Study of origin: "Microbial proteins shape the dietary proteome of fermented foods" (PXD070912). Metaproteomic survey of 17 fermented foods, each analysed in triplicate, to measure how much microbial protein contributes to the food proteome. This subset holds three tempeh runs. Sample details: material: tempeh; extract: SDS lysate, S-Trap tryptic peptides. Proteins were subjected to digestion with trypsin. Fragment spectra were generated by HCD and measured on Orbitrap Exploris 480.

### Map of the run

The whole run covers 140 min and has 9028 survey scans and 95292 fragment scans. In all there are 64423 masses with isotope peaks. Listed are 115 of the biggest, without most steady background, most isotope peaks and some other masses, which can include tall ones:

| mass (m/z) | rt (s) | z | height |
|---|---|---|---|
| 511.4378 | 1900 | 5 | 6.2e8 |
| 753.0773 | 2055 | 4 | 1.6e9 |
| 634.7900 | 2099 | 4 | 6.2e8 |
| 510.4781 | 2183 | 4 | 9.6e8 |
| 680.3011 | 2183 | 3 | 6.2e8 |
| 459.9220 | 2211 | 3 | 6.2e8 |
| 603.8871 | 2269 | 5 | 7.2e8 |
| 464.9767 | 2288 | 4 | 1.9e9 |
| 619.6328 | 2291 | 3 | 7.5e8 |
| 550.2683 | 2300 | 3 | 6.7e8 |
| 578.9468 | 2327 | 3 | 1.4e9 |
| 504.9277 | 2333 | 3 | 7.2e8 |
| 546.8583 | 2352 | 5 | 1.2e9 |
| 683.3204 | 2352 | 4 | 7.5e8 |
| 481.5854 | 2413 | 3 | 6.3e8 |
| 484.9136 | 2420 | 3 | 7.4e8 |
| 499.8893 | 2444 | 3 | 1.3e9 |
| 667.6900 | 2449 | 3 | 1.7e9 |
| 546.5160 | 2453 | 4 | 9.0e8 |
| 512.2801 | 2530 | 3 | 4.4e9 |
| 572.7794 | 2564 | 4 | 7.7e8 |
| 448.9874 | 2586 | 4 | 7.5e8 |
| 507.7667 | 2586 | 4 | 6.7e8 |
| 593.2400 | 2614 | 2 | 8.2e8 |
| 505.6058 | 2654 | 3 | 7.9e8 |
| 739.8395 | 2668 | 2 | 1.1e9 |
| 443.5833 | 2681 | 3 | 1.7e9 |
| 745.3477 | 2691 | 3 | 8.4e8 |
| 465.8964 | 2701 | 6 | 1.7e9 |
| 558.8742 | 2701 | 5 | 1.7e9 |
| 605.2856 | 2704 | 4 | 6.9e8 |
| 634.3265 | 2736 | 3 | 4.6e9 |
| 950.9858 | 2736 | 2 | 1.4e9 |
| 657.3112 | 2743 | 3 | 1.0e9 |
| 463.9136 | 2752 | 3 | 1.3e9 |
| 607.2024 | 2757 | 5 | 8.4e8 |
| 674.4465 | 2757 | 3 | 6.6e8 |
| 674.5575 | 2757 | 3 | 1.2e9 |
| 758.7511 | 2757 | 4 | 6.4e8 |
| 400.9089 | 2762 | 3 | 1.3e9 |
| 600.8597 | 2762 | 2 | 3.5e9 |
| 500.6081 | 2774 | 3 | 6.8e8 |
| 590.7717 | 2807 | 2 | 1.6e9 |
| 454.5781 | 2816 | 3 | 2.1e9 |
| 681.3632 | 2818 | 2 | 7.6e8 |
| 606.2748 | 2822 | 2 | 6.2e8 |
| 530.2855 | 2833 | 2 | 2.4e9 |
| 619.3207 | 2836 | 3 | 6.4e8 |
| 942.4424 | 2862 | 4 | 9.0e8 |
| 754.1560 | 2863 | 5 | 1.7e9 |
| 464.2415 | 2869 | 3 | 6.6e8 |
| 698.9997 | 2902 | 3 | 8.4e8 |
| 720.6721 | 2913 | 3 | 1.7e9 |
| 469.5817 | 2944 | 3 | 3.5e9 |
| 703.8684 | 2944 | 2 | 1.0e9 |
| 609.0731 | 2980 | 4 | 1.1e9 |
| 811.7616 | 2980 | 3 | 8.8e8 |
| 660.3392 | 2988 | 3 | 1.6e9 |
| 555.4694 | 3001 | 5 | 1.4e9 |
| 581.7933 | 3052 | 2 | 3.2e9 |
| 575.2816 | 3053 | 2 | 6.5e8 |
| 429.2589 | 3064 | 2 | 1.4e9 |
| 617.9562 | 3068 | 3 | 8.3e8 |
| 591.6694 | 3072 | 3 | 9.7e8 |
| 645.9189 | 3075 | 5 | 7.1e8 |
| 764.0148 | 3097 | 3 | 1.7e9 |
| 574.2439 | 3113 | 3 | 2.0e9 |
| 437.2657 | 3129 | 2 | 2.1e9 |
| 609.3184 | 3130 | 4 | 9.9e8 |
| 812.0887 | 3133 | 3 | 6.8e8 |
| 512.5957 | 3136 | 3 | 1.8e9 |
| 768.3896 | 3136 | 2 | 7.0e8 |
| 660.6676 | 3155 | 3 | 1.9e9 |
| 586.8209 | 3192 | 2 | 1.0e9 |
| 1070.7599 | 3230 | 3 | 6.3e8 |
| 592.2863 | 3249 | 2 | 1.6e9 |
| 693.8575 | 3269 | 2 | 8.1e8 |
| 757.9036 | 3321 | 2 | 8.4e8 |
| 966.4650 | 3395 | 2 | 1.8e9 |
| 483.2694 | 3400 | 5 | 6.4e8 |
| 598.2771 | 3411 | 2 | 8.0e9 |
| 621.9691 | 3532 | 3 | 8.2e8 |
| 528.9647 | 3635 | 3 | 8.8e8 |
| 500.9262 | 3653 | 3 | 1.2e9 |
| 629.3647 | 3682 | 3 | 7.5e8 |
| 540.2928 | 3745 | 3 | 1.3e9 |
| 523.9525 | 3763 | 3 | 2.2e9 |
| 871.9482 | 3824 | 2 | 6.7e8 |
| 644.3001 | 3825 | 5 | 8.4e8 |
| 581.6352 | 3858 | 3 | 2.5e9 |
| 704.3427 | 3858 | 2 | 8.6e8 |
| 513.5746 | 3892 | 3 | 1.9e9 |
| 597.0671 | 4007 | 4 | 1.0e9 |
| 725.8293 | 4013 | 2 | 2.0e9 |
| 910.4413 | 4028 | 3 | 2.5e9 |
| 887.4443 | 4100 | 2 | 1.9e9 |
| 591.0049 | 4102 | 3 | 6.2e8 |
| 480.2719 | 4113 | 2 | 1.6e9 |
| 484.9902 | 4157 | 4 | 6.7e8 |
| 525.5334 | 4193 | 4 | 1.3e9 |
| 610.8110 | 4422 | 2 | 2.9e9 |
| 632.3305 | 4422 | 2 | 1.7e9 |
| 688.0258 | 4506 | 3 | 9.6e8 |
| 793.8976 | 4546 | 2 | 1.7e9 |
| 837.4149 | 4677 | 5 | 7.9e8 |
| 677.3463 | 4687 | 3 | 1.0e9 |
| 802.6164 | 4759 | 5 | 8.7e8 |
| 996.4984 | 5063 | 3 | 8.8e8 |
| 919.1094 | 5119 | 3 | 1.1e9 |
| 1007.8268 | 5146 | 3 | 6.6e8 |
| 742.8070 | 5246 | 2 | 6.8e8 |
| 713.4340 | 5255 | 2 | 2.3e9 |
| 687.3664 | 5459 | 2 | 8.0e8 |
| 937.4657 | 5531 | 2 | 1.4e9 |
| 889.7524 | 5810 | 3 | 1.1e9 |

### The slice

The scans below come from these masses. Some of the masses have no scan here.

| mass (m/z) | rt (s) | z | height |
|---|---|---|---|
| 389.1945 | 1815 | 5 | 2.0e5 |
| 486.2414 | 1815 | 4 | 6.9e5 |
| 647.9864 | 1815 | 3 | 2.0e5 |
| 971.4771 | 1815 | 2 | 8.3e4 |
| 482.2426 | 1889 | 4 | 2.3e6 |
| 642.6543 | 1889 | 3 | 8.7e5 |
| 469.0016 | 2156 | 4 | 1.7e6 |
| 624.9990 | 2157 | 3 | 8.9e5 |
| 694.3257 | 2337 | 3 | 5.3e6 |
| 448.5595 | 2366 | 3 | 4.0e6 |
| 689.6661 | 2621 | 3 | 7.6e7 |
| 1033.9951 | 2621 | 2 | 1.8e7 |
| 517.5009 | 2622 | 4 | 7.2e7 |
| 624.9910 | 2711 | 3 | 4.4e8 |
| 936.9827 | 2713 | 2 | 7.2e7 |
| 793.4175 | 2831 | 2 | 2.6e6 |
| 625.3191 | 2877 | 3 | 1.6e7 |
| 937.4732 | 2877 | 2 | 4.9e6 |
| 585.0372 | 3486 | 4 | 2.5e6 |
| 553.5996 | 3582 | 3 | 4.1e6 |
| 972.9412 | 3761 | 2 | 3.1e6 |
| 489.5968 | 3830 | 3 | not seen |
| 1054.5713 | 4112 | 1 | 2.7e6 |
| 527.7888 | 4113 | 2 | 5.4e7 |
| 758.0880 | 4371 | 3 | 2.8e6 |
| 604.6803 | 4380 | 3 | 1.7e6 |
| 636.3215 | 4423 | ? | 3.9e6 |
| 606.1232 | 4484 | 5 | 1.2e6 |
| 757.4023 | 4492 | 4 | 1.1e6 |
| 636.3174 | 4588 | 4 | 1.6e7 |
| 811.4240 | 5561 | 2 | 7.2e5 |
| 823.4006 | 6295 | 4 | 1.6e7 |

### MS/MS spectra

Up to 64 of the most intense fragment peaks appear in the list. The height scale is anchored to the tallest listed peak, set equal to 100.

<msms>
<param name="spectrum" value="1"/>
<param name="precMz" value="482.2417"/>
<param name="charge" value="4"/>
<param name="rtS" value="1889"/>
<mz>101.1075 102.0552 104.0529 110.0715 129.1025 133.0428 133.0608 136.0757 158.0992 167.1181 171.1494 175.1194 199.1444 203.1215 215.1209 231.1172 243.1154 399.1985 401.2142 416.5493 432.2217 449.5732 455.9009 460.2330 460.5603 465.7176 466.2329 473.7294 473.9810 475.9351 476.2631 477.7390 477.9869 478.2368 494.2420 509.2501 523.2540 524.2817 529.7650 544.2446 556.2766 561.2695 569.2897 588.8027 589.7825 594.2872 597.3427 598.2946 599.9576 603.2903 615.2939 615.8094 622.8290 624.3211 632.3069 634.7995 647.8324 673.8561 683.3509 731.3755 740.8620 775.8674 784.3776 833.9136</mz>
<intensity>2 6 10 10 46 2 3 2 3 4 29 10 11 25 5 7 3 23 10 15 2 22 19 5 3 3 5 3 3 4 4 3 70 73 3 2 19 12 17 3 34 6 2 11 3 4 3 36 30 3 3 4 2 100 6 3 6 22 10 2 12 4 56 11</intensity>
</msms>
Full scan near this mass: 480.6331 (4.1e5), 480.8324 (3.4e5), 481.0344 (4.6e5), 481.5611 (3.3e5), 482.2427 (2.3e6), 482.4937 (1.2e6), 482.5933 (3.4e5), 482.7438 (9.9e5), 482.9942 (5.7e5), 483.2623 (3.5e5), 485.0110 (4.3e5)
Match: KMVSDAVHKREDEPER (very high)
Matched peaks:
- a1, 101.11
- E immonium, 102.06
- M immonium, 104.05
- H immonium, 110.07
- y1, 175.12
- int(MV-CO), 203.12
- int(MV), 231.12
- b2-NH3, 243.12
- y9+++, 399.20
- y3, 401.21
- y10+++, 432.22
- y11+++, 455.90
- y7++, 465.72
- parent-H2O++++, 477.74
- parent-NH3++++, 477.99
- parent-NH3++++ M+1, 478.24
- y12+++, 494.24
- b13+++, 509.25
- y13+++, 523.25
- y8++, 529.77
- b5-NH3, 544.24
- y14+++, 556.28
- b5, 561.27
- y9-NH3++, 589.78
- y9++, 598.29
- y15+++, 599.96
- b6, 632.31
- y10++, 647.83
- y11++, 683.35
- b7, 731.38
- y12++, 740.86
- y13-NH3++, 775.87
- y13++, 784.38
- y14++, 833.91

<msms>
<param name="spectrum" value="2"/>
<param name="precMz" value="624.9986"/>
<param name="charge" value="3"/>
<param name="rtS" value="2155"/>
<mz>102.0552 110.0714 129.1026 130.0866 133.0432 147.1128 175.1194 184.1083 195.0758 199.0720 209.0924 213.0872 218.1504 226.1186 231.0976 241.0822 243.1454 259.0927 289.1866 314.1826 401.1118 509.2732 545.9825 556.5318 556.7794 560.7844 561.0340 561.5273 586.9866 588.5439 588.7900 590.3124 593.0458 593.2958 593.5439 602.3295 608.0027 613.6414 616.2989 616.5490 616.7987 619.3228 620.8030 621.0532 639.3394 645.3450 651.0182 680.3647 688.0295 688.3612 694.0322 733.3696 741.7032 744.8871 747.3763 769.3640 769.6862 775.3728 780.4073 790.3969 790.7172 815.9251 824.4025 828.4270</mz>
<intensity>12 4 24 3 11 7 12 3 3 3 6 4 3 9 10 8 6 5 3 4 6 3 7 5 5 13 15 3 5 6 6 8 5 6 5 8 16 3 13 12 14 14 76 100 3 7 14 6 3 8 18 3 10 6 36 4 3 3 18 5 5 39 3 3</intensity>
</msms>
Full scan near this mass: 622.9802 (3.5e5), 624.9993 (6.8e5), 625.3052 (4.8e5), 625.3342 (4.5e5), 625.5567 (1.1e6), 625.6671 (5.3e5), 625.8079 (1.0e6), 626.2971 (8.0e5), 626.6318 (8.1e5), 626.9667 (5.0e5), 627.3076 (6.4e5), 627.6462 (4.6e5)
Match: NKAAEVKDRAAETAEAAK (very high)
Matched peaks:
- E immonium, 102.06
- y1-H2O, 129.10
- y1-NH3, 130.09
- y1, 147.11
- b4-H2O++, 184.11
- y2, 218.15
- b2-NH3, 226.12
- b2, 243.15
- y3, 289.19
- b3, 314.18
- y10++, 509.27
- y17+++, 586.99
- y6, 590.31
- parent-NH3+++, 619.32
- y13++, 680.36
- y14++, 744.89
- y15++, 780.41
- y8, 790.40
- y16++, 815.93
- b16++, 828.43

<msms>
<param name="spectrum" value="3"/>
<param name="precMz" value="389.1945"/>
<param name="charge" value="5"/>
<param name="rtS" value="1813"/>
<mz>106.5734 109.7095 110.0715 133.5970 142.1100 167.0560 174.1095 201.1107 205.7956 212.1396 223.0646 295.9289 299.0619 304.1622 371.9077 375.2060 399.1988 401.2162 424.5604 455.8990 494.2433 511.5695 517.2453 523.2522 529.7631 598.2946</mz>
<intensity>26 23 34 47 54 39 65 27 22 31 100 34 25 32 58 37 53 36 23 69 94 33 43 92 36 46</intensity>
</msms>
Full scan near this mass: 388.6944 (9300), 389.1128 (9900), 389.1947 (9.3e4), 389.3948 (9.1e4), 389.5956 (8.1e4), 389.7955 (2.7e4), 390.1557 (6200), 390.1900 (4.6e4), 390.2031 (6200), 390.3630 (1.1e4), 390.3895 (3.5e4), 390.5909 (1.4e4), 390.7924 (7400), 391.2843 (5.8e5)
Compared with scan 1, the neutral mass is about 16.00 Da heavier. Shared peaks include scan 1's y3, y8++, y9++, y9+++, y11+++, y12+++ and y13+++.
Match: KM[Oxidation]VSDAVHKREDEPER (high)
Matched peaks:
- H immonium, 110.07
- y3++, 201.11
- b2-CH4SO, 212.14
- y2, 304.16
- b3, 375.21
- y9+++, 399.20
- y3, 401.22
- y11+++, 455.90
- y12+++, 494.24
- y13+++, 523.25
- y8++, 529.76
- y9++, 598.29

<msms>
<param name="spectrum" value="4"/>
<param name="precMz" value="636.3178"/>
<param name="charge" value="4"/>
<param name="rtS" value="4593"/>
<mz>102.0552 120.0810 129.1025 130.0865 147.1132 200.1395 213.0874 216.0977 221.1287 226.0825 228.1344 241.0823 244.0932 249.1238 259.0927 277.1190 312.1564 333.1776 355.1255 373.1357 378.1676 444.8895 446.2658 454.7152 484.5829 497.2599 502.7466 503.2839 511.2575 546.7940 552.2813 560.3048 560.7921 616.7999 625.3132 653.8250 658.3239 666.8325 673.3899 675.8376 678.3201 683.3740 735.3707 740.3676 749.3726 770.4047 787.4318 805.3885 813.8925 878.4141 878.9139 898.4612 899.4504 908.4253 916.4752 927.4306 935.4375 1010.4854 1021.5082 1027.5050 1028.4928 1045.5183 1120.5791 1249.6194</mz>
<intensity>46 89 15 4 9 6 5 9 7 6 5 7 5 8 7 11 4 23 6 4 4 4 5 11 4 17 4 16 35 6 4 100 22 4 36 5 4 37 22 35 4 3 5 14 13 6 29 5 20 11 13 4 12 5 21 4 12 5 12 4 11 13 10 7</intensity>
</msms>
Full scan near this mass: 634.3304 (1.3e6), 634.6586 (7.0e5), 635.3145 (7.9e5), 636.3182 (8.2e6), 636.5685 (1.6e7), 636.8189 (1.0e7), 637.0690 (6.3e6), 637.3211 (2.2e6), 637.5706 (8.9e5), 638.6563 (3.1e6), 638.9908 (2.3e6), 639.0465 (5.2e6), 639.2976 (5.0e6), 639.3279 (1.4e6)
Match: TNKPHESNIVETFEENLGGIGEK (very high)
Matched peaks:
- E immonium, 102.06
- F immonium, 120.08
- y1-H2O, 129.10
- y1-NH3, 130.09
- y1, 147.11
- int(NI-CO), 200.14
- b2, 216.10
- b4++, 221.13
- int(EN-H2O), 226.08
- int(NI), 228.13
- int(EE-H2O), 241.08
- int(EN), 244.09
- int(TF), 249.12
- int(EE), 259.09
- int(FE), 277.12
- y3, 333.18
- int(EEN-H2O), 355.13
- int(EEN), 373.14
- int(ETF), 378.17
- y4, 446.27
- b8++, 454.72
- b9-NH3++, 502.75
- y5, 503.28
- b9++, 511.26
- b10-NH3++, 552.28
- y6, 560.30
- b10++, 560.79
- b11-NH3++, 616.80
- b11++, 625.31
- b12-H2O++, 666.83
- y7, 673.39
- b12++, 675.84
- int(PHESNI), 678.32
- b13-H2O++, 740.37
- b13++, 749.37
- y8-NH3, 770.40
- y8, 787.43
- b14++, 813.89
- b15++, 878.41
- b15++ M+1, 878.91
- y9-H2O, 898.46
- y9-NH3, 899.45
- b8, 908.43
- y9, 916.48
- b16++, 935.44
- b9, 1021.51
- y10-H2O, 1027.51
- y10-NH3, 1028.49
- y10, 1045.52
- b10, 1120.58
- b11, 1249.62

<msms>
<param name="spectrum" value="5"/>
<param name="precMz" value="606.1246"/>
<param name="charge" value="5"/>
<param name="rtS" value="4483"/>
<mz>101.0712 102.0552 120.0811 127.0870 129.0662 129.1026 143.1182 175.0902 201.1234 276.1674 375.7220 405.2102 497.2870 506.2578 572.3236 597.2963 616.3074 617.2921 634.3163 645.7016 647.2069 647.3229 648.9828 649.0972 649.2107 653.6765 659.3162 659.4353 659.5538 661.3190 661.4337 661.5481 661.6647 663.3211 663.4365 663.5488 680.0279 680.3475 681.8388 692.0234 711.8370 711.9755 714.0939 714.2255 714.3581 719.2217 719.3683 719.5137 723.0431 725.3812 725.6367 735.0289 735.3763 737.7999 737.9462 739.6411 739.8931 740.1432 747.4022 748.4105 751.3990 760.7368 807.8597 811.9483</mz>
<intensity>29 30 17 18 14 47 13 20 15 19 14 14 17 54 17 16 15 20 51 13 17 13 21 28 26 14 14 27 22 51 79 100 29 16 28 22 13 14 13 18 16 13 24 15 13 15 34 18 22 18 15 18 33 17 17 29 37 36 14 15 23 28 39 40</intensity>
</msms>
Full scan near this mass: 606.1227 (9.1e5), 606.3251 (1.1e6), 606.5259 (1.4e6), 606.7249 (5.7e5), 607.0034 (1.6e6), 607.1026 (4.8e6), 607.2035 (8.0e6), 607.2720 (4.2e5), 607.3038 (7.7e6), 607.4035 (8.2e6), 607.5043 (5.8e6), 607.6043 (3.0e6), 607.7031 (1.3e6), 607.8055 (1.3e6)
Match: AGGLQDKDGGLRELLVGKDDELLQTETR (high)
Matched peaks:
- a2, 101.07
- E immonium, 102.06
- b2, 129.07
- y2, 276.17
- y3, 405.21
- y4, 506.26
- y5-H2O, 616.31
- y5-NH3, 617.29
- y5, 634.32
- b20+++, 680.03
- b21+++, 723.04
- y6, 747.40
- b22+++, 760.74
- b16++, 811.95

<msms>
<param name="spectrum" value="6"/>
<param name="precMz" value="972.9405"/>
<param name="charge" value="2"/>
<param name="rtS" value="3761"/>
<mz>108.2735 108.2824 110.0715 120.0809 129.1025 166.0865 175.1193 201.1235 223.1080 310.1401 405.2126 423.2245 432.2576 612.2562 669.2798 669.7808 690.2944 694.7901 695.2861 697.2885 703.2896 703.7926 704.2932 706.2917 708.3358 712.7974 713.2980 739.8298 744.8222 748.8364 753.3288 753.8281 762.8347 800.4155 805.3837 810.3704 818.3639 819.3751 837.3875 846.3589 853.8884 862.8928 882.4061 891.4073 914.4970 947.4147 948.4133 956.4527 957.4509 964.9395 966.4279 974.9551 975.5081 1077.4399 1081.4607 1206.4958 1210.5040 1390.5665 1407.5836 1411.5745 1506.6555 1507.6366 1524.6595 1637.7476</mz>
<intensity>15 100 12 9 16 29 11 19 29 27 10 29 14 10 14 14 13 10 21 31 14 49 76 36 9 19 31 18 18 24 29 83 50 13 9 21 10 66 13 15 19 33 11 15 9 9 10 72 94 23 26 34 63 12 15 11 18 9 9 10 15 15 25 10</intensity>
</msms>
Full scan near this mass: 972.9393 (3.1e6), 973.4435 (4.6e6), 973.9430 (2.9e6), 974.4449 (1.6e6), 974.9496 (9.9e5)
Match: unassigned

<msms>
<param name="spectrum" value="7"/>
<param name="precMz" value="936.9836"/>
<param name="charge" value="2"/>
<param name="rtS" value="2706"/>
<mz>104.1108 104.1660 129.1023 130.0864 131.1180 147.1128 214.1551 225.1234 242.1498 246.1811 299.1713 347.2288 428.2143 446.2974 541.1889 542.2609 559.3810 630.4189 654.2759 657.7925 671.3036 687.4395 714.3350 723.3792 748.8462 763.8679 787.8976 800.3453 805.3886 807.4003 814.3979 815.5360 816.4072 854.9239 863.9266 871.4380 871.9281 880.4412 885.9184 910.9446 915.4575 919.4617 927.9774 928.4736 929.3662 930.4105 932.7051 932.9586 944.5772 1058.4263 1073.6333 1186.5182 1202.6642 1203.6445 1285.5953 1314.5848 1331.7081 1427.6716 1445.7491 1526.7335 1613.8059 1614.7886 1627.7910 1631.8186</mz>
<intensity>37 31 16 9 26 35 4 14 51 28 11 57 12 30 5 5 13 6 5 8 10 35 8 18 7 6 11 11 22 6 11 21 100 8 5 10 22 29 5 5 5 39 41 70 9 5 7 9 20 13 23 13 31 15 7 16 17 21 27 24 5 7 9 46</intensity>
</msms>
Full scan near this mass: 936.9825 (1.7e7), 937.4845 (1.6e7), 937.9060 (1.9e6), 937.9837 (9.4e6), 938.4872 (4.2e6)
Match: LQGENEEEEKGAIVTVK (very high)
Matched peaks:
- y1-H2O, 129.10
- y1-NH3, 130.09
- y1, 147.11
- a2, 214.16
- b2-NH3, 225.12
- b2, 242.15
- y2, 246.18
- b3, 299.17
- y3, 347.23
- b4, 428.21
- y4, 446.30
- b5, 542.26
- y5, 559.38
- y6, 630.42
- b6-NH3, 654.28
- b12++, 657.79
- b6, 671.30
- y7, 687.44
- b13++, 714.34
- y13++, 723.38
- b14++, 763.87
- y14++, 787.90
- b7, 800.35
- b15-H2O++, 805.39
- y15-H2O++, 807.40
- b15++, 814.40
- y8, 815.54
- y15++, 816.41
- b16-H2O++, 854.92
- b16++, 863.93
- y16-H2O++, 871.44
- y16-NH3++, 871.93
- y16++, 880.44
- parent-H2O++, 927.98
- parent-NH3++, 928.47
- y9, 944.58
- b9, 1058.43
- y10, 1073.63
- b10, 1186.52
- y11, 1202.66
- b12, 1314.58
- y12, 1331.71
- b13, 1427.67
- y13, 1445.75
- b14, 1526.73
- y15-H2O, 1613.81
- y15-NH3, 1614.79
- b15, 1627.79
- y15, 1631.82

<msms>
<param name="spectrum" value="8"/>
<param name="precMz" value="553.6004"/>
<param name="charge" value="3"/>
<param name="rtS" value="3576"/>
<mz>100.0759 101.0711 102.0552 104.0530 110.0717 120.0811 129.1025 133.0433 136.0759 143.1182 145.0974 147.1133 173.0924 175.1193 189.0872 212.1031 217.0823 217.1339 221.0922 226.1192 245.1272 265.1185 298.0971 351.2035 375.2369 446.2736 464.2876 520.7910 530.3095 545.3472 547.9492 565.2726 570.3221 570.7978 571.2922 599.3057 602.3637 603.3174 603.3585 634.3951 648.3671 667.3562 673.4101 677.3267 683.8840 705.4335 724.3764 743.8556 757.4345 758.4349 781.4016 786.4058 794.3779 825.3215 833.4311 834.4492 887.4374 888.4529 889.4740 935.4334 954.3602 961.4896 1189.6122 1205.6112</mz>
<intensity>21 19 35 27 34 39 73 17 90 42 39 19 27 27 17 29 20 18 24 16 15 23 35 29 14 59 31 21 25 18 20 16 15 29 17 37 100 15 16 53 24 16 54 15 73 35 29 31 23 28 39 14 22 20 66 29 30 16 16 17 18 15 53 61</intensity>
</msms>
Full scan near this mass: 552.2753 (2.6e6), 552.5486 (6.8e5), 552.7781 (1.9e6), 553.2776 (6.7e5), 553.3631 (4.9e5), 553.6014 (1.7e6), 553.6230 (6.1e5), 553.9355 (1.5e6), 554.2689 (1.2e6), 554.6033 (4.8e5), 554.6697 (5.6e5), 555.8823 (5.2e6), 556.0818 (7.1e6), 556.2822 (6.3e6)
Match: ATC[Carbamidomethyl]HPEEEAGLLGFK (very high)
Matched peaks:
- E immonium, 102.06
- H immonium, 110.07
- F immonium, 120.08
- y1-H2O, 129.10
- C(cam) immonium, 133.04
- a2, 145.10
- y1, 147.11
- b2, 173.09
- y3, 351.20
- y4-H2O, 446.27
- y4, 464.29
- y6, 634.40
- y7, 705.43
- y13++, 743.86
- y14++, 794.38
- b7, 825.32
- b8, 954.36
- y11, 1189.61

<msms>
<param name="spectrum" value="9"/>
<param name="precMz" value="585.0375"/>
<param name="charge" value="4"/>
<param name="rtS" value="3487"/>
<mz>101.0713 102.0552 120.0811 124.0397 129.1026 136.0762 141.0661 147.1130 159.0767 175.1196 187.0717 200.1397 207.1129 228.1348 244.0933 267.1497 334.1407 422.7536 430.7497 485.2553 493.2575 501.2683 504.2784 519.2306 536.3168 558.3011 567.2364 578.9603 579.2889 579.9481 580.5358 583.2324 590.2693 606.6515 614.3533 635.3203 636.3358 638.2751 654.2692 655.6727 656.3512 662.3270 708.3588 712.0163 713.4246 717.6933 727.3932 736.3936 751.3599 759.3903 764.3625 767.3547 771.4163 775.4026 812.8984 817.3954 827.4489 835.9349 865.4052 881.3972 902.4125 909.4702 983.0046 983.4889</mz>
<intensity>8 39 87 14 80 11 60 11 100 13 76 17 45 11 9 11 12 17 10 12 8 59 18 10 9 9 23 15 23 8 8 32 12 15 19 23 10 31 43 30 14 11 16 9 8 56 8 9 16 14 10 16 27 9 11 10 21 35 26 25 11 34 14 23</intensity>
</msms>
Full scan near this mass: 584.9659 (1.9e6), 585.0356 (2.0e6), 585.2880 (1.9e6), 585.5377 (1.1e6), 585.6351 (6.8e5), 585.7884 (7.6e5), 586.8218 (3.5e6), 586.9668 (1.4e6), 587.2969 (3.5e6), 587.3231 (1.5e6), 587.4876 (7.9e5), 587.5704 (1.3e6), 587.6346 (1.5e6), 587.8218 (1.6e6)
Match: GEGEFFEAEKEEKNVLPQEK (very high)
Matched peaks:
- Q immonium, 101.07
- E immonium, 102.06
- F immonium, 120.08
- y1-H2O, 129.10
- y1, 147.11
- a2, 159.08
- b2, 187.07
- b3, 244.09
- int(GEF), 334.14
- y4, 501.27
- parent-H2O++++, 580.54
- y15+++, 606.65
- y5, 614.35
- y16+++, 655.67
- y6, 713.42
- y18+++, 717.69
- y13++, 771.42
- y14++, 835.93
- y15++, 909.47
- y16++, 983.00
Apparently also in the isolation window: KM[Oxidation]EKELINLATMC[Carbamidomethyl]R/3 at m/z 584.97, with y1 175.12, y4 567.24, y5 638.28, y6 751.36, b6 775.40, y7 865.41

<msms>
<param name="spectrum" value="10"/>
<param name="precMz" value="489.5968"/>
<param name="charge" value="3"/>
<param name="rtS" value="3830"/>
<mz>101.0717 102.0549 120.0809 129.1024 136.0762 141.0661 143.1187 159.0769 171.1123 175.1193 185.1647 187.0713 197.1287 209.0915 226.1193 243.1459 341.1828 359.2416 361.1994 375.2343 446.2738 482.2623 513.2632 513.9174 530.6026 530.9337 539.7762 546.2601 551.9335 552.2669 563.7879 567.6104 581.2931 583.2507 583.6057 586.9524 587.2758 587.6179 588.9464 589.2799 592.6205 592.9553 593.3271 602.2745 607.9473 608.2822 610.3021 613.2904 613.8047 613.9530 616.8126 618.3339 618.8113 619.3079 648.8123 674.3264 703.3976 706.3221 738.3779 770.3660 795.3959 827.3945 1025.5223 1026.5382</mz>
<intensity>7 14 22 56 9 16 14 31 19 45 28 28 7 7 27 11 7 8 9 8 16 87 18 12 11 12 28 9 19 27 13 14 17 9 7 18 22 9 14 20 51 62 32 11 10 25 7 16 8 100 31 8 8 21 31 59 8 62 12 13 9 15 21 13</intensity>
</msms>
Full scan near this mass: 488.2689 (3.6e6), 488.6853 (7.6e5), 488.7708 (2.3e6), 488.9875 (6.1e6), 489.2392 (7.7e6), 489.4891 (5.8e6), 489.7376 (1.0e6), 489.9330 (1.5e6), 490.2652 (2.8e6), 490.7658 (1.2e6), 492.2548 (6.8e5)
Match: VLQTPFYKEWR (high)
Matched peaks:
- Q immonium, 101.07
- E immonium, 102.05
- F immonium, 120.08
- Y immonium, 136.08
- y1, 175.12
- a2, 185.16
- y2, 361.20
- y7++, 513.26
- y8++, 563.79
- y4, 618.33
- y9-H2O++, 618.81
- y9-NH3++, 619.31
- y7, 1025.52

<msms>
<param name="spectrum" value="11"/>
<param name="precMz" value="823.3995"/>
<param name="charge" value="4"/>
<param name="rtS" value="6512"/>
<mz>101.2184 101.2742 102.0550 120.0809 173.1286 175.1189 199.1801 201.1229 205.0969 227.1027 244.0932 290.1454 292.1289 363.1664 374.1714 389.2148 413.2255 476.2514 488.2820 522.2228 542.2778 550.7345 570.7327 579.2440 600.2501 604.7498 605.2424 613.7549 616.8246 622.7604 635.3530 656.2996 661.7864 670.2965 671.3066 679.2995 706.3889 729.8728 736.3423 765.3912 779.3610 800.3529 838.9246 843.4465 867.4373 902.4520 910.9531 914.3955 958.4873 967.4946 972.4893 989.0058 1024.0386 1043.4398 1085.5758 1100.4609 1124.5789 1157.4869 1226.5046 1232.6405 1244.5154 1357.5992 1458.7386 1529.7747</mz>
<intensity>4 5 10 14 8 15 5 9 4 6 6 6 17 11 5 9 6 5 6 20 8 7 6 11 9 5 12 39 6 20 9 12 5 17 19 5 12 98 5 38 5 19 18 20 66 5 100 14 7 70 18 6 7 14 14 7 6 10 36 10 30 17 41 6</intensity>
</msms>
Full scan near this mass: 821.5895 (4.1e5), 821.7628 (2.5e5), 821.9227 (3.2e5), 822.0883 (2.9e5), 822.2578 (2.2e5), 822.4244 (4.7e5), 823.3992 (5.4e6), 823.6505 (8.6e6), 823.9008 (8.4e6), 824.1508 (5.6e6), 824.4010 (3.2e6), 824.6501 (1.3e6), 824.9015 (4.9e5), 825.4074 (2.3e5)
Match: RQQEEENEGGSILSGFAPEFLEHAFVVDR (very high)
Matched peaks:
- E immonium, 102.06
- F immonium, 120.08
- int(SI-CO), 173.13
- y1, 175.12
- int(SI), 201.12
- int(GF), 205.10
- int(PE), 227.10
- int(EN), 244.09
- y2, 290.15
- int(SGF), 292.13
- int(SGFA), 363.17
- int(PEF), 374.17
- y3, 389.21
- b3, 413.23
- y4, 488.28
- b8++, 522.22
- b9++, 550.73
- b10-NH3++, 570.73
- b10++, 579.24
- b11-H2O++, 613.75
- y10++, 616.82
- b11++, 622.76
- y5, 635.35
- b12-H2O++, 670.30
- b5, 671.31
- b12++, 679.30
- y6, 706.39
- y12++, 729.87
- y13++, 765.39
- b14++, 779.36
- b6, 800.35
- y14++, 838.92
- y7, 843.45
- y15++, 867.44
- y16++, 910.95
- b7, 914.40
- y17-H2O++, 958.49
- y17++, 967.49
- y8, 972.49
- y18++, 1024.04
- b8, 1043.44
- y9, 1085.58
- b9, 1100.46
- y21++, 1124.58
- b10, 1157.49
- b11-H2O, 1226.50
- y10, 1232.64
- b11, 1244.52
- b12, 1357.60
- y12, 1458.74
- y13, 1529.77

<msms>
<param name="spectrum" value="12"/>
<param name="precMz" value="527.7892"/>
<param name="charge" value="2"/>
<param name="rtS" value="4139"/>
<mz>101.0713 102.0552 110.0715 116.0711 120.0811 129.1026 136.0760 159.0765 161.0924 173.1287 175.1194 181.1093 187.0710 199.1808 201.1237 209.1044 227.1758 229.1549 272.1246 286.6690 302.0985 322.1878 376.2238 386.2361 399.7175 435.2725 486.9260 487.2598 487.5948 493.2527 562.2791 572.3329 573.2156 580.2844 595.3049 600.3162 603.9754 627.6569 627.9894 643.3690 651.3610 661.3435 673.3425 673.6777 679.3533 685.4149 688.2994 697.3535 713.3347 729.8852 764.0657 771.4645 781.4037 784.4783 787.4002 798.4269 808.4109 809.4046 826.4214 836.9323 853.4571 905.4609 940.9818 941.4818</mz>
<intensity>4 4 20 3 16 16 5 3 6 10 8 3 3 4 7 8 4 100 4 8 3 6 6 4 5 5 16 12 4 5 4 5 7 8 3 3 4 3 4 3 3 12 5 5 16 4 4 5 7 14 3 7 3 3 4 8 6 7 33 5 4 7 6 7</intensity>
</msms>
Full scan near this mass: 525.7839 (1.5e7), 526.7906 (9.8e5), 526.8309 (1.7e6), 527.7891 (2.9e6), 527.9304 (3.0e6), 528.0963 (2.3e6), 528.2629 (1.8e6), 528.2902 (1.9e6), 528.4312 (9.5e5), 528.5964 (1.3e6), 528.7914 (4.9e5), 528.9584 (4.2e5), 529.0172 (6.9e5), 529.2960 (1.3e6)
Match: INQHSVFPL (very high)
Matched peaks:
- Q immonium, 101.07
- H immonium, 110.07
- F immonium, 120.08
- y2, 229.15
- y3, 376.22
- b4, 493.25
- b5-H2O, 562.28
- b5, 580.28
- a6, 651.36
- b6-H2O, 661.34
- b6, 679.35
- a7, 798.43
- b7-H2O, 808.41
- b7, 826.42
- b8-H2O, 905.46
- y8, 941.48

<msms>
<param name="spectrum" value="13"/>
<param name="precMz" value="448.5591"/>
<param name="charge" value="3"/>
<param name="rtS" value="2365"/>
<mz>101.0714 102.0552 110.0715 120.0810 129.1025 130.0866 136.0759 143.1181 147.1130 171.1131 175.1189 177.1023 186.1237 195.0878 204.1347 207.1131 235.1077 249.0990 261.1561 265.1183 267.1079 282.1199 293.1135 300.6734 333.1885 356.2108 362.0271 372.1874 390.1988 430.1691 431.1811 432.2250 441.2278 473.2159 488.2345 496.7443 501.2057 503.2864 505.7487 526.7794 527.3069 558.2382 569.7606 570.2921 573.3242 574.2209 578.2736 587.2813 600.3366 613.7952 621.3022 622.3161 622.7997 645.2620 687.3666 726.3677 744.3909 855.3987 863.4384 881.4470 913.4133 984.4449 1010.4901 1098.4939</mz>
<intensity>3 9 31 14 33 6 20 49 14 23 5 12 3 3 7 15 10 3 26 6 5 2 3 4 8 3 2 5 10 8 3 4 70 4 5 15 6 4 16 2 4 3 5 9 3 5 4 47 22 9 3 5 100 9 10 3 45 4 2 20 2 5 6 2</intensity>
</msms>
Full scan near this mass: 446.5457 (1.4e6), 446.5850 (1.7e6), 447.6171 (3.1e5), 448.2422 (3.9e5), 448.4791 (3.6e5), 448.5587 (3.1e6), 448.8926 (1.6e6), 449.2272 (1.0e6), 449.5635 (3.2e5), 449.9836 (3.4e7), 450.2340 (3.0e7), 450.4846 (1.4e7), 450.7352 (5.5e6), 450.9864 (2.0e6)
Match: VAYEHGSPLEGGK (very high)
Matched peaks:
- E immonium, 102.06
- H immonium, 110.07
- y1-H2O, 129.10
- y1-NH3, 130.09
- Y immonium, 136.08
- a2, 143.12
- y1, 147.11
- b2, 171.11
- y2-H2O, 186.12
- int(HG), 195.09
- y2, 204.13
- int(AY-CO), 207.11
- int(AY), 235.11
- int(EH-H2O), 249.10
- y3, 261.16
- int(YE-CO), 265.12
- int(EH), 267.11
- int(HGS), 282.12
- int(YE), 293.11
- y6++, 300.67
- y4-H2O, 372.19
- y4, 390.20
- int(YEH), 430.17
- y9-H2O++, 432.23
- y9++, 441.23
- y10-H2O++, 496.74
- y5, 503.29
- y10++, 505.75
- y11-H2O++, 578.27
- y11++, 587.28
- y6, 600.34
- y12-H2O++, 613.80
- y12++, 622.80
- y7, 687.37
- y8, 744.39
- y9-H2O, 863.44
- y9, 881.45
- y10, 1010.49

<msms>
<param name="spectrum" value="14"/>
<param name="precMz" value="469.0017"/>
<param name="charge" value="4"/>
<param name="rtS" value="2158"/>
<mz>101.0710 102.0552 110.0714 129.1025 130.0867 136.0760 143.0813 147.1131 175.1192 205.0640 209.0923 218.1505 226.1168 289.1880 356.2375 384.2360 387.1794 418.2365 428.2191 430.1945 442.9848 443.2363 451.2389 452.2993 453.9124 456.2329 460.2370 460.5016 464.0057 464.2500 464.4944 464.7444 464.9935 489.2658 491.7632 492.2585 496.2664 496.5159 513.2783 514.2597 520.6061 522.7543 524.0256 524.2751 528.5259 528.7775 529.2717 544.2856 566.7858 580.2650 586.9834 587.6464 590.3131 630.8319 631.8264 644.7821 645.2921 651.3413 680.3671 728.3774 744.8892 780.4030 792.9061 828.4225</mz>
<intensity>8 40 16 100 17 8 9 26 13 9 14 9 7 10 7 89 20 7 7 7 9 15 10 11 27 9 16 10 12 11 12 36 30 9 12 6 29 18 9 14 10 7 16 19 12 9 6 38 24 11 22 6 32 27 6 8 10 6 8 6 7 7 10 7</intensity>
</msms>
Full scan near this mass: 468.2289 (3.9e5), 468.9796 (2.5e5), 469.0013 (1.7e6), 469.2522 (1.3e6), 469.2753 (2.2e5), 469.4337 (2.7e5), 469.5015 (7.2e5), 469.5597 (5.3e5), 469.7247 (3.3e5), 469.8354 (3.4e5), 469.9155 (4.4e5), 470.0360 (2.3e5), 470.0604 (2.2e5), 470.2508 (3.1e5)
Same neutral mass as scan 2, at another charge and at about the same time. The peaks in common include scan 2's y1, y2, y3, y6, y13++, y14++, y15++ and y17+++.
Match: NKAAEVKDRAAETAEAAK (very high)
Matched peaks:
- E immonium, 102.06
- y1-H2O, 129.10
- y1-NH3, 130.09
- y1, 147.11
- y2, 218.15
- b2-NH3, 226.12
- y3, 289.19
- y13+++, 453.91
- parent-H2O++++, 464.49
- parent-NH3++++, 464.74
- parent-NH3++++ M+1, 464.99
- y5, 489.27
- b5, 514.26
- y15+++, 520.61
- y16+++, 544.29
- y11++, 566.79
- y17+++, 586.98
- y6, 590.31
- y12++, 630.83
- y13++, 680.37
- b14++, 728.38
- y14++, 744.89
- y15++, 780.40
- b15++, 792.91
- b16++, 828.42

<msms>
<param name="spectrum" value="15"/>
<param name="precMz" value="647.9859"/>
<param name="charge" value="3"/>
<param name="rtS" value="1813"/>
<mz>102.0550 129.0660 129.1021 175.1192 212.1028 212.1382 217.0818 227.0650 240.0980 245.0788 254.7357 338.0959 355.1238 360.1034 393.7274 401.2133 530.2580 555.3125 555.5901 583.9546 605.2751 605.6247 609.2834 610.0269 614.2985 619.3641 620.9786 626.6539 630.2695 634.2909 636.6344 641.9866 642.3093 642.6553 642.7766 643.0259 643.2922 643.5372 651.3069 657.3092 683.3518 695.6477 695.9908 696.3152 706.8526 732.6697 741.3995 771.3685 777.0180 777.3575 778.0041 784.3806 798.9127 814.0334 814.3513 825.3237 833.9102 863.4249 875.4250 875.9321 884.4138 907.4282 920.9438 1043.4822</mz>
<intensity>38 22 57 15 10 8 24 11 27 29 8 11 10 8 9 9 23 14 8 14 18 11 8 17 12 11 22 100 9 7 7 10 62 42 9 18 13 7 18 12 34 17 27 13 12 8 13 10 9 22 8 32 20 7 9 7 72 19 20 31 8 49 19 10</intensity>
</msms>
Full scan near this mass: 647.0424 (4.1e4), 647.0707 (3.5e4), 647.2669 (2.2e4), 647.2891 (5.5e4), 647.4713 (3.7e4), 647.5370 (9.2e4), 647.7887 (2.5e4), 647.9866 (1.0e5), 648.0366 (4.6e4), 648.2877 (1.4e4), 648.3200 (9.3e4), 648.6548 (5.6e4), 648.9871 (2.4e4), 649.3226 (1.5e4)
Relative to scan 1, the neutral mass is about 16.00 Da heavier. Shared peaks include that scan's y1, y3, y11++, y13++ and y14++.
Match: KM[Oxidation]VSDAVHKREDEPER (very high)
Matched peaks:
- E immonium, 102.06
- y1, 175.12
- b2-CH4SO, 212.14
- y3, 401.21
- y4, 530.26
- parent-CH4SO+++, 626.65
- parent-H2O+++, 641.99
- parent-NH3+++, 642.31
- y11++, 683.35
- b12++, 706.85
- b13++, 771.37
- y13++, 784.38
- y14++, 833.91
- b15-H2O++, 875.43
- b15-H2O++ M+1, 875.93
- y15++, 907.43

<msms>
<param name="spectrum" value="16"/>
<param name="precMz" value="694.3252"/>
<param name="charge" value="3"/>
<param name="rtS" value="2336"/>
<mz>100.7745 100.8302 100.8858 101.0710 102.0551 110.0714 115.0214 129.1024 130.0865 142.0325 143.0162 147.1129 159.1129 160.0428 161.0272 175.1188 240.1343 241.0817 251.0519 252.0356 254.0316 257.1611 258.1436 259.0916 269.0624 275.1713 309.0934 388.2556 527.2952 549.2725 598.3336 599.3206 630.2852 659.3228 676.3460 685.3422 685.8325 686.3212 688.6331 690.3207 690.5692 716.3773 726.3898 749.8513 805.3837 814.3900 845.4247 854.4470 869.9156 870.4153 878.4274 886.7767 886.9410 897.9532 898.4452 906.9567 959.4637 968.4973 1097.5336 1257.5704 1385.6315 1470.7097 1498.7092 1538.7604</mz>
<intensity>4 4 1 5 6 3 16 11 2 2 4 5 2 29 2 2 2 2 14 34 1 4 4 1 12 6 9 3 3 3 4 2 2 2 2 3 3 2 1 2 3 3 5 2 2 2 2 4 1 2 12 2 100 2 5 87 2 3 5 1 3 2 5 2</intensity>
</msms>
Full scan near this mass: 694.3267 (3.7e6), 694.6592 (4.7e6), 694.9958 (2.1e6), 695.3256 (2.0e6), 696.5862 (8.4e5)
Match: THDTSVFDM[Oxidation]LIEAMEVAR (low); alternatively M[Oxidation]EESYEKSSKGLEIFC[Carbamidomethyl]K (very low)
More than one peptide fits the precursor and some of the fragments.
Matched peaks under the best match:
- E immonium, 102.06
- H immonium, 110.07
- y1, 175.12
- y6-NH3, 659.32
- y6, 676.35
- y7, 805.38

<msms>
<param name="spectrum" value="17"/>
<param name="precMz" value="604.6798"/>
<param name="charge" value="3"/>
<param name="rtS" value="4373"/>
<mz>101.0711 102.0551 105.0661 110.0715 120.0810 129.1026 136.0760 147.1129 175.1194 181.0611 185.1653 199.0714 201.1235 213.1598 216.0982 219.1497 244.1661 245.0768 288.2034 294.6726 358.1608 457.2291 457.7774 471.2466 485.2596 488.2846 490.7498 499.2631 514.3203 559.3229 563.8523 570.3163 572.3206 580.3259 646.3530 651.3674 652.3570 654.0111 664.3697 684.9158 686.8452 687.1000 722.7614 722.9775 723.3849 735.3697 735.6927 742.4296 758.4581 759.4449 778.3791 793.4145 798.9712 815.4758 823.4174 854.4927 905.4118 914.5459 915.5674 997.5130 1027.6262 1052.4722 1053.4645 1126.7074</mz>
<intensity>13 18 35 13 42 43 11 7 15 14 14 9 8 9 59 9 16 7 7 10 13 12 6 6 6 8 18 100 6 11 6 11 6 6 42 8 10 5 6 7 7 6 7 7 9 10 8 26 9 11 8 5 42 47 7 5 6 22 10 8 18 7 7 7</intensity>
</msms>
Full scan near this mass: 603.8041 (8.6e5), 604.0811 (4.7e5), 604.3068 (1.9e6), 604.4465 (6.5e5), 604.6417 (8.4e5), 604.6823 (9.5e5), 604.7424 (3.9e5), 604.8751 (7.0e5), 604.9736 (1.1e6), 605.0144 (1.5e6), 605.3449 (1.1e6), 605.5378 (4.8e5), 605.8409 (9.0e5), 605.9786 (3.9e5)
Match: SQIDEIVLVGGSTRIPK (very high)
Matched peaks:
- Q immonium, 101.07
- E immonium, 102.06
- y1-H2O, 129.10
- y1, 147.11
- b2-NH3, 199.07
- b2, 216.10
- y2, 244.17
- int(IDE), 358.16
- int(DEIV), 457.23
- y9++, 457.78
- int(IDEI), 471.25
- y10++, 514.32
- y11++, 563.85
- y13++, 684.92
- y14++, 742.43
- y7, 758.46
- y15++, 798.97
- y8, 815.48
- y16-NH3++, 854.49
- y9, 914.55
- y10, 1027.63
- y11, 1126.71

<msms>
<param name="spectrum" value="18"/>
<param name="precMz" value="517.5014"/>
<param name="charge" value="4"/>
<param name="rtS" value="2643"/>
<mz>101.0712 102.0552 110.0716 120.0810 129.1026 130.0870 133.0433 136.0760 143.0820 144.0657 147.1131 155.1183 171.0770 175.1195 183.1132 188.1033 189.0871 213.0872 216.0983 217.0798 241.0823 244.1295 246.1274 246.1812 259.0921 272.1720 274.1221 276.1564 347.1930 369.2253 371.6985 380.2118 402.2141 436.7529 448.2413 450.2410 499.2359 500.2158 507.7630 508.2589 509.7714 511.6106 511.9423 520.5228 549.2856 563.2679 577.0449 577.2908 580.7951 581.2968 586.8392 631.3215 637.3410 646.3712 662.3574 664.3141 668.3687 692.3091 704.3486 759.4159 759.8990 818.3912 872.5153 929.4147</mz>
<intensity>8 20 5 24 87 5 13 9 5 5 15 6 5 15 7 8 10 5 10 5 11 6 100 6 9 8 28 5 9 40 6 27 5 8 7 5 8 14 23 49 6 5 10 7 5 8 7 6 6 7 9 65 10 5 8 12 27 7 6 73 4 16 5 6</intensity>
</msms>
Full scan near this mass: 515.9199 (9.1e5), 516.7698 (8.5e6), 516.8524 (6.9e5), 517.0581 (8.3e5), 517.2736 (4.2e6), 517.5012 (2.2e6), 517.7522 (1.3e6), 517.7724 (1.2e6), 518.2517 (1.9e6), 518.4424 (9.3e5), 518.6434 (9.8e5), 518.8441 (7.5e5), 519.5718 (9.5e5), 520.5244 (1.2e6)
Match: SKHFLAQSFNTNEDTAEK (very high)
Matched peaks:
- Q immonium, 101.07
- E immonium, 102.06
- H immonium, 110.07
- F immonium, 120.08
- y1-H2O, 129.10
- y1-NH3, 130.09
- y1, 147.11
- y2, 276.16
- y3, 347.19
- y4, 448.24
- b8++, 450.24
- y5, 563.27
- b10++, 580.80
- b10++ M+1, 581.30
- b11++, 631.32
- y6, 692.31

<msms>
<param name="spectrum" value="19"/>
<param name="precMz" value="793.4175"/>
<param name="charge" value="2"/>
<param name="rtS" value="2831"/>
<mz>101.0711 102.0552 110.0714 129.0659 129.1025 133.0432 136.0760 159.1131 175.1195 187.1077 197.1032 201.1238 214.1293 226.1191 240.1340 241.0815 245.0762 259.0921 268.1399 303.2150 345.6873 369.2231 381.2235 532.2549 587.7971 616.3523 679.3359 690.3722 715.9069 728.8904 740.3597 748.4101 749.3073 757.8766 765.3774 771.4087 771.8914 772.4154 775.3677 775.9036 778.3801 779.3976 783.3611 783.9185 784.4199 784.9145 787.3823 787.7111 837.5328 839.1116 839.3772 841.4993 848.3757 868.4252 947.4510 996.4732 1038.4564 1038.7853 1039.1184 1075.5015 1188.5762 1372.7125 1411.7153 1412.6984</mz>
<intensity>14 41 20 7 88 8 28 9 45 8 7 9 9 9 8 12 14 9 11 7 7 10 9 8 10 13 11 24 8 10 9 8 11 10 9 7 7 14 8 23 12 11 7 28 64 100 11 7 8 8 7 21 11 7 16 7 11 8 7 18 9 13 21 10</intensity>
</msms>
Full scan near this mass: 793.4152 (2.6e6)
Match: GRALIQVVNC[Carbamidomethyl]NGER (very high)
Matched peaks:
- Q immonium, 101.07
- E immonium, 102.06
- C(cam) immonium, 133.04
- y1, 175.12
- b2-NH3, 197.10
- b2, 214.13
- b3-NH3, 268.14
- b4-NH3, 381.22
- y6, 749.31
- parent-H2O++, 784.42
- parent-NH3++, 784.91
- b8, 837.53
- y7, 848.38
- y8, 947.45
- y9, 1075.50
- y10, 1188.58
- y12, 1372.71
- b13, 1411.72

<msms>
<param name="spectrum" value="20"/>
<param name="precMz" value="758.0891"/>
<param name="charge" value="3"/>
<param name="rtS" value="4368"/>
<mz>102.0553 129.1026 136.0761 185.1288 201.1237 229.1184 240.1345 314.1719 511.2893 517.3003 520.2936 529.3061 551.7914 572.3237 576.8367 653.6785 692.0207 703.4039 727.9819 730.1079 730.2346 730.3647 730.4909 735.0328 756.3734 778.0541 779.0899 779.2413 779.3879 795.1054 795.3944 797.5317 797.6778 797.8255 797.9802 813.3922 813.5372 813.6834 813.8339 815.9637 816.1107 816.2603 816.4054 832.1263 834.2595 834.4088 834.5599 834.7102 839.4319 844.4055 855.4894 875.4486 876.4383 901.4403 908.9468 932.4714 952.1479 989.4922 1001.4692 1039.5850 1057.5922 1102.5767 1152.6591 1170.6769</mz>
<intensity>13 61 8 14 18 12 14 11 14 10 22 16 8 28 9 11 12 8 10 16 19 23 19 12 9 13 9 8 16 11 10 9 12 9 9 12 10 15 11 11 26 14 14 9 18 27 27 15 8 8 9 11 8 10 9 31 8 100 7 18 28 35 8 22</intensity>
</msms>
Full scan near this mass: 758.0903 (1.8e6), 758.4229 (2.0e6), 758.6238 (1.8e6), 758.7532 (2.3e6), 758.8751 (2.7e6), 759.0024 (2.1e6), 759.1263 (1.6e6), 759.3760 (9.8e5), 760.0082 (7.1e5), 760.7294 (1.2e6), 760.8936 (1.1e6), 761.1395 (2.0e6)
Match: LAELSGKGVTTIIGGGDSVAAVEK (high)
Matched peaks:
- E immonium, 102.06
- y1-H2O, 129.10
- b2, 185.13
- b3, 314.17
- y5, 517.30
- b11-H2O++, 520.29
- y12++, 551.79
- b12-H2O++, 576.84
- y7, 703.40
- b9, 855.49
- y9, 875.45
- y10, 932.47
- y11, 989.49
- b11-H2O, 1039.59
- b11, 1057.59
- y12, 1102.58
- b12-H2O, 1152.66
- b12, 1170.68

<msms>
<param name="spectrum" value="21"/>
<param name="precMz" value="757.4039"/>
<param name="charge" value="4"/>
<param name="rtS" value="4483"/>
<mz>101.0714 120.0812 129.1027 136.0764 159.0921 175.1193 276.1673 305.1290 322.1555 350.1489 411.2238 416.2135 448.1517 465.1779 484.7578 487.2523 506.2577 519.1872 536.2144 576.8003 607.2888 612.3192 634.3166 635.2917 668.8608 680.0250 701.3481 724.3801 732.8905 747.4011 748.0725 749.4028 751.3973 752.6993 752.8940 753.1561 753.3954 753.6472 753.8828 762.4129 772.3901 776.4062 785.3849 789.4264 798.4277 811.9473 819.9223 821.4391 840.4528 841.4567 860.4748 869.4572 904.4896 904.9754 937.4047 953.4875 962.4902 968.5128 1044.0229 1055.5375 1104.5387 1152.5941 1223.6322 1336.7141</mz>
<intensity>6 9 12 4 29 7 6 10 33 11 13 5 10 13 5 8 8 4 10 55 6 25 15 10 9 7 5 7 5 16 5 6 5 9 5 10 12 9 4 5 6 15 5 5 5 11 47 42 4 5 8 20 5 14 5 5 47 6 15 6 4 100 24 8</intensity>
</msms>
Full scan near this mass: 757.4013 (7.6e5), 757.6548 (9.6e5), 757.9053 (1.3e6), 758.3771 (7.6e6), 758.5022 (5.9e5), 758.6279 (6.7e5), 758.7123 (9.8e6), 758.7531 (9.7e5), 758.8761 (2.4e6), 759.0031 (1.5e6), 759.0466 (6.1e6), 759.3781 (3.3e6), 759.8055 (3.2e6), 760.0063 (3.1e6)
The same neutral mass as scan 5, in a different charge state and at about the same time. Shared peaks include scan 5's b16++, b20+++, y2, y4, y5 and y6.
Match: AGGLQDKDGGLRELLVGKDDELLQTETR (high)
Matched peaks:
- a2, 101.07
- y1, 175.12
- y2, 276.17
- y4, 506.26
- y5, 634.32
- b20+++, 680.03
- y6, 747.40
- y20+++, 748.07
- parent-H2O++++, 752.89
- b15++, 762.41
- b8, 785.38
- b23+++, 798.43
- b16++, 811.95
- b17++, 840.45
Apparently also in the isolation window: WYDAVSSQLAPSFPGHAQGVR/3 at m/z 758.37, with b2 350.15, b3 465.18, b4 536.21, y8 821.44, b8 937.40, y9 968.51, y10 1055.54, y11 1152.59, y12 1223.63, y13 1336.71

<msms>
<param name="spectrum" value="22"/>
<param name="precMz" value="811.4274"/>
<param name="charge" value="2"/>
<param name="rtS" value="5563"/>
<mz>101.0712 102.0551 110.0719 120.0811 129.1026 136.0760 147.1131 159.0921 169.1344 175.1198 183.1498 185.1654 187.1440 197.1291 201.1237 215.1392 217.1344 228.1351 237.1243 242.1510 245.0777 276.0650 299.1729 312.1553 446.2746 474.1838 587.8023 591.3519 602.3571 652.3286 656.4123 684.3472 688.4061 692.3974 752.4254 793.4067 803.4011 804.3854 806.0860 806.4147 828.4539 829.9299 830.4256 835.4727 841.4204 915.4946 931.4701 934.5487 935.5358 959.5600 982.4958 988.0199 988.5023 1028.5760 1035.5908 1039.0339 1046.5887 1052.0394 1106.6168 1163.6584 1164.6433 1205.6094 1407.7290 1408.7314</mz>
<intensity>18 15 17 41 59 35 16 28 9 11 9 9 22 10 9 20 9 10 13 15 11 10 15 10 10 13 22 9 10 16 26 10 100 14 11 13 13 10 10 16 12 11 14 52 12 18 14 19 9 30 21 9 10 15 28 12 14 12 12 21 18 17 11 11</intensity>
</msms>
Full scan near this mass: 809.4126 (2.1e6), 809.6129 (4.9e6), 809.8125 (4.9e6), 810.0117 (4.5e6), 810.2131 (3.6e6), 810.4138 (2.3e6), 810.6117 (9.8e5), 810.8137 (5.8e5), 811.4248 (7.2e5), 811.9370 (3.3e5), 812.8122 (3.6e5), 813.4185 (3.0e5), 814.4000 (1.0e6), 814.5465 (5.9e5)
Match: ITDEGATVFPPFSLK (very high)
Matched peaks:
- E immonium, 102.06
- F immonium, 120.08
- y1-H2O, 129.10
- y1, 147.11
- a2, 187.14
- b2-H2O, 197.13
- b2, 215.14
- b3-H2O, 312.16
- y5, 591.35
- y6, 688.41
- y7, 835.47
- y8, 934.55
- y9, 1035.59
- y10, 1106.62
- y11, 1163.66
- y13, 1407.73
- y13 M+1, 1408.73

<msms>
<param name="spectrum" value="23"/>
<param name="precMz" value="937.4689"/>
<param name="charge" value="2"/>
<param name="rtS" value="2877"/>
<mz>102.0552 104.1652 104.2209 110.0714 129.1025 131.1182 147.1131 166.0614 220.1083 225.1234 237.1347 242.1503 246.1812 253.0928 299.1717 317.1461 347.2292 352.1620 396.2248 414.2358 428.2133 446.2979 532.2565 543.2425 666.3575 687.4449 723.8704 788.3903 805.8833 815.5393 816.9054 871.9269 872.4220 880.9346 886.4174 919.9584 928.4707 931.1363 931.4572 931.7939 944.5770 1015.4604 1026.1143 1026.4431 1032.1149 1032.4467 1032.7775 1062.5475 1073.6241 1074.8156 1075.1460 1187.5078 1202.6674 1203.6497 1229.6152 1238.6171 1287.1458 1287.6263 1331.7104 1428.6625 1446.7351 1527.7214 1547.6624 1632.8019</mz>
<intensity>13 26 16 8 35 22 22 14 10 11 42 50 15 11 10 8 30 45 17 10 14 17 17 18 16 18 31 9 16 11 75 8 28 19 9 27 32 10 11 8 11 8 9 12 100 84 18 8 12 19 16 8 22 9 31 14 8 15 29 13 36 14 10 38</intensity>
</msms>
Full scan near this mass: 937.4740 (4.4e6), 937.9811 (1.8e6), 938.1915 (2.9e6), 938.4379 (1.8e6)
Against scan 7, this peptide measures about 0.97 Da heavier. Recurring here: scan 7's y3, y4, y7, y8, y9, y10, y11 and y12. Moved by the same mass: that scan's b5 to 543.24, b10 to 1187.51, b13 to 1428.66, b14 to 1527.72, y13 to 1446.74.
Match: LQGEN[Deamidated]EEEEKGAIVTVK (very high)
Matched peaks:
- E immonium, 102.06
- y1-H2O, 129.10
- y1, 147.11
- b2-NH3, 225.12
- b2, 242.15
- y2, 246.18
- b3, 299.17
- y3, 347.23
- b4, 428.21
- y4, 446.30
- b5, 543.24
- y12++, 666.36
- y7, 687.44
- y13++, 723.87
- y14++, 788.39
- b15-H2O++, 805.88
- y8, 815.54
- y15++, 816.91
- y16-H2O++, 871.93
- y16-NH3++, 872.42
- y16++, 880.93
- parent-H2O++, 928.47
- y9, 944.58
- y10, 1073.62
- b10, 1187.51
- y11, 1202.67
- y12, 1331.71
- b13, 1428.66
- y13, 1446.74
- b14, 1527.72
- y15, 1632.80

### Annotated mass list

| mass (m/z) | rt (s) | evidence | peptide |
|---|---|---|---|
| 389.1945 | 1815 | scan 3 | KM[Oxidation]VSDAVHKREDEPER |
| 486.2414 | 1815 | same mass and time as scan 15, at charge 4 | KM[Oxidation]VSDAVHKREDEPER |
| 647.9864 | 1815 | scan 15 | KM[Oxidation]VSDAVHKREDEPER |
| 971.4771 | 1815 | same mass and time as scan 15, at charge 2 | KM[Oxidation]VSDAVHKREDEPER |
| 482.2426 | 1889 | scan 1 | KMVSDAVHKREDEPER |
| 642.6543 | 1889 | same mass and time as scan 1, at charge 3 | KMVSDAVHKREDEPER |
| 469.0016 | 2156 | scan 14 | NKAAEVKDRAAETAEAAK |
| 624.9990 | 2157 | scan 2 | NKAAEVKDRAAETAEAAK |
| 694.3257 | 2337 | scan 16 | THDTSVFDM[Oxidation]LIEAMEVAR (only a guess) |
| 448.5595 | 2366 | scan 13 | VAYEHGSPLEGGK |
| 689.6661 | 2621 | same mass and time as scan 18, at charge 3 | SKHFLAQSFNTNEDTAEK |
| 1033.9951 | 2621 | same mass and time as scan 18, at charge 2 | SKHFLAQSFNTNEDTAEK |
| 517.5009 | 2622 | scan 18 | SKHFLAQSFNTNEDTAEK |
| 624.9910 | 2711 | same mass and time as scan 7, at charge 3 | LQGENEEEEKGAIVTVK |
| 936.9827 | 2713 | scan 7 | LQGENEEEEKGAIVTVK |
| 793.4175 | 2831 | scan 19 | GRALIQVVNC[Carbamidomethyl]NGER |
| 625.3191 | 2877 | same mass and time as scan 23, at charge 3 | LQGEN[Deamidated]EEEEKGAIVTVK |
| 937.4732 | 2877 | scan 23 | LQGEN[Deamidated]EEEEKGAIVTVK |
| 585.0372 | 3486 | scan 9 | GEGEFFEAEKEEKNVLPQEK |
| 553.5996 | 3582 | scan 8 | ATC[Carbamidomethyl]HPEEEAGLLGFK |
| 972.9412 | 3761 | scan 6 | not assigned |
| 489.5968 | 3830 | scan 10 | VLQTPFYKEWR |
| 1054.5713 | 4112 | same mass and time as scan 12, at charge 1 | INQHSVFPL |
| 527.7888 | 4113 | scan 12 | INQHSVFPL |
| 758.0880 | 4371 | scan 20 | LAELSGKGVTTIIGGGDSVAAVEK |
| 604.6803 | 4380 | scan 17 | SQIDEIVLVGGSTRIPK |
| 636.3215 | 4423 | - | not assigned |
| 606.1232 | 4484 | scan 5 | AGGLQDKDGGLRELLVGKDDELLQTETR |
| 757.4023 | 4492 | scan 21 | AGGLQDKDGGLRELLVGKDDELLQTETR |
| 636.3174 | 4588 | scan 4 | TNKPHESNIVETFEENLGGIGEK |
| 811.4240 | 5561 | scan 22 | ITDEGATVFPPFSLK |
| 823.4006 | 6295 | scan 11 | RQQEEENEGGSILSGFAPEFLEHAFVVDR |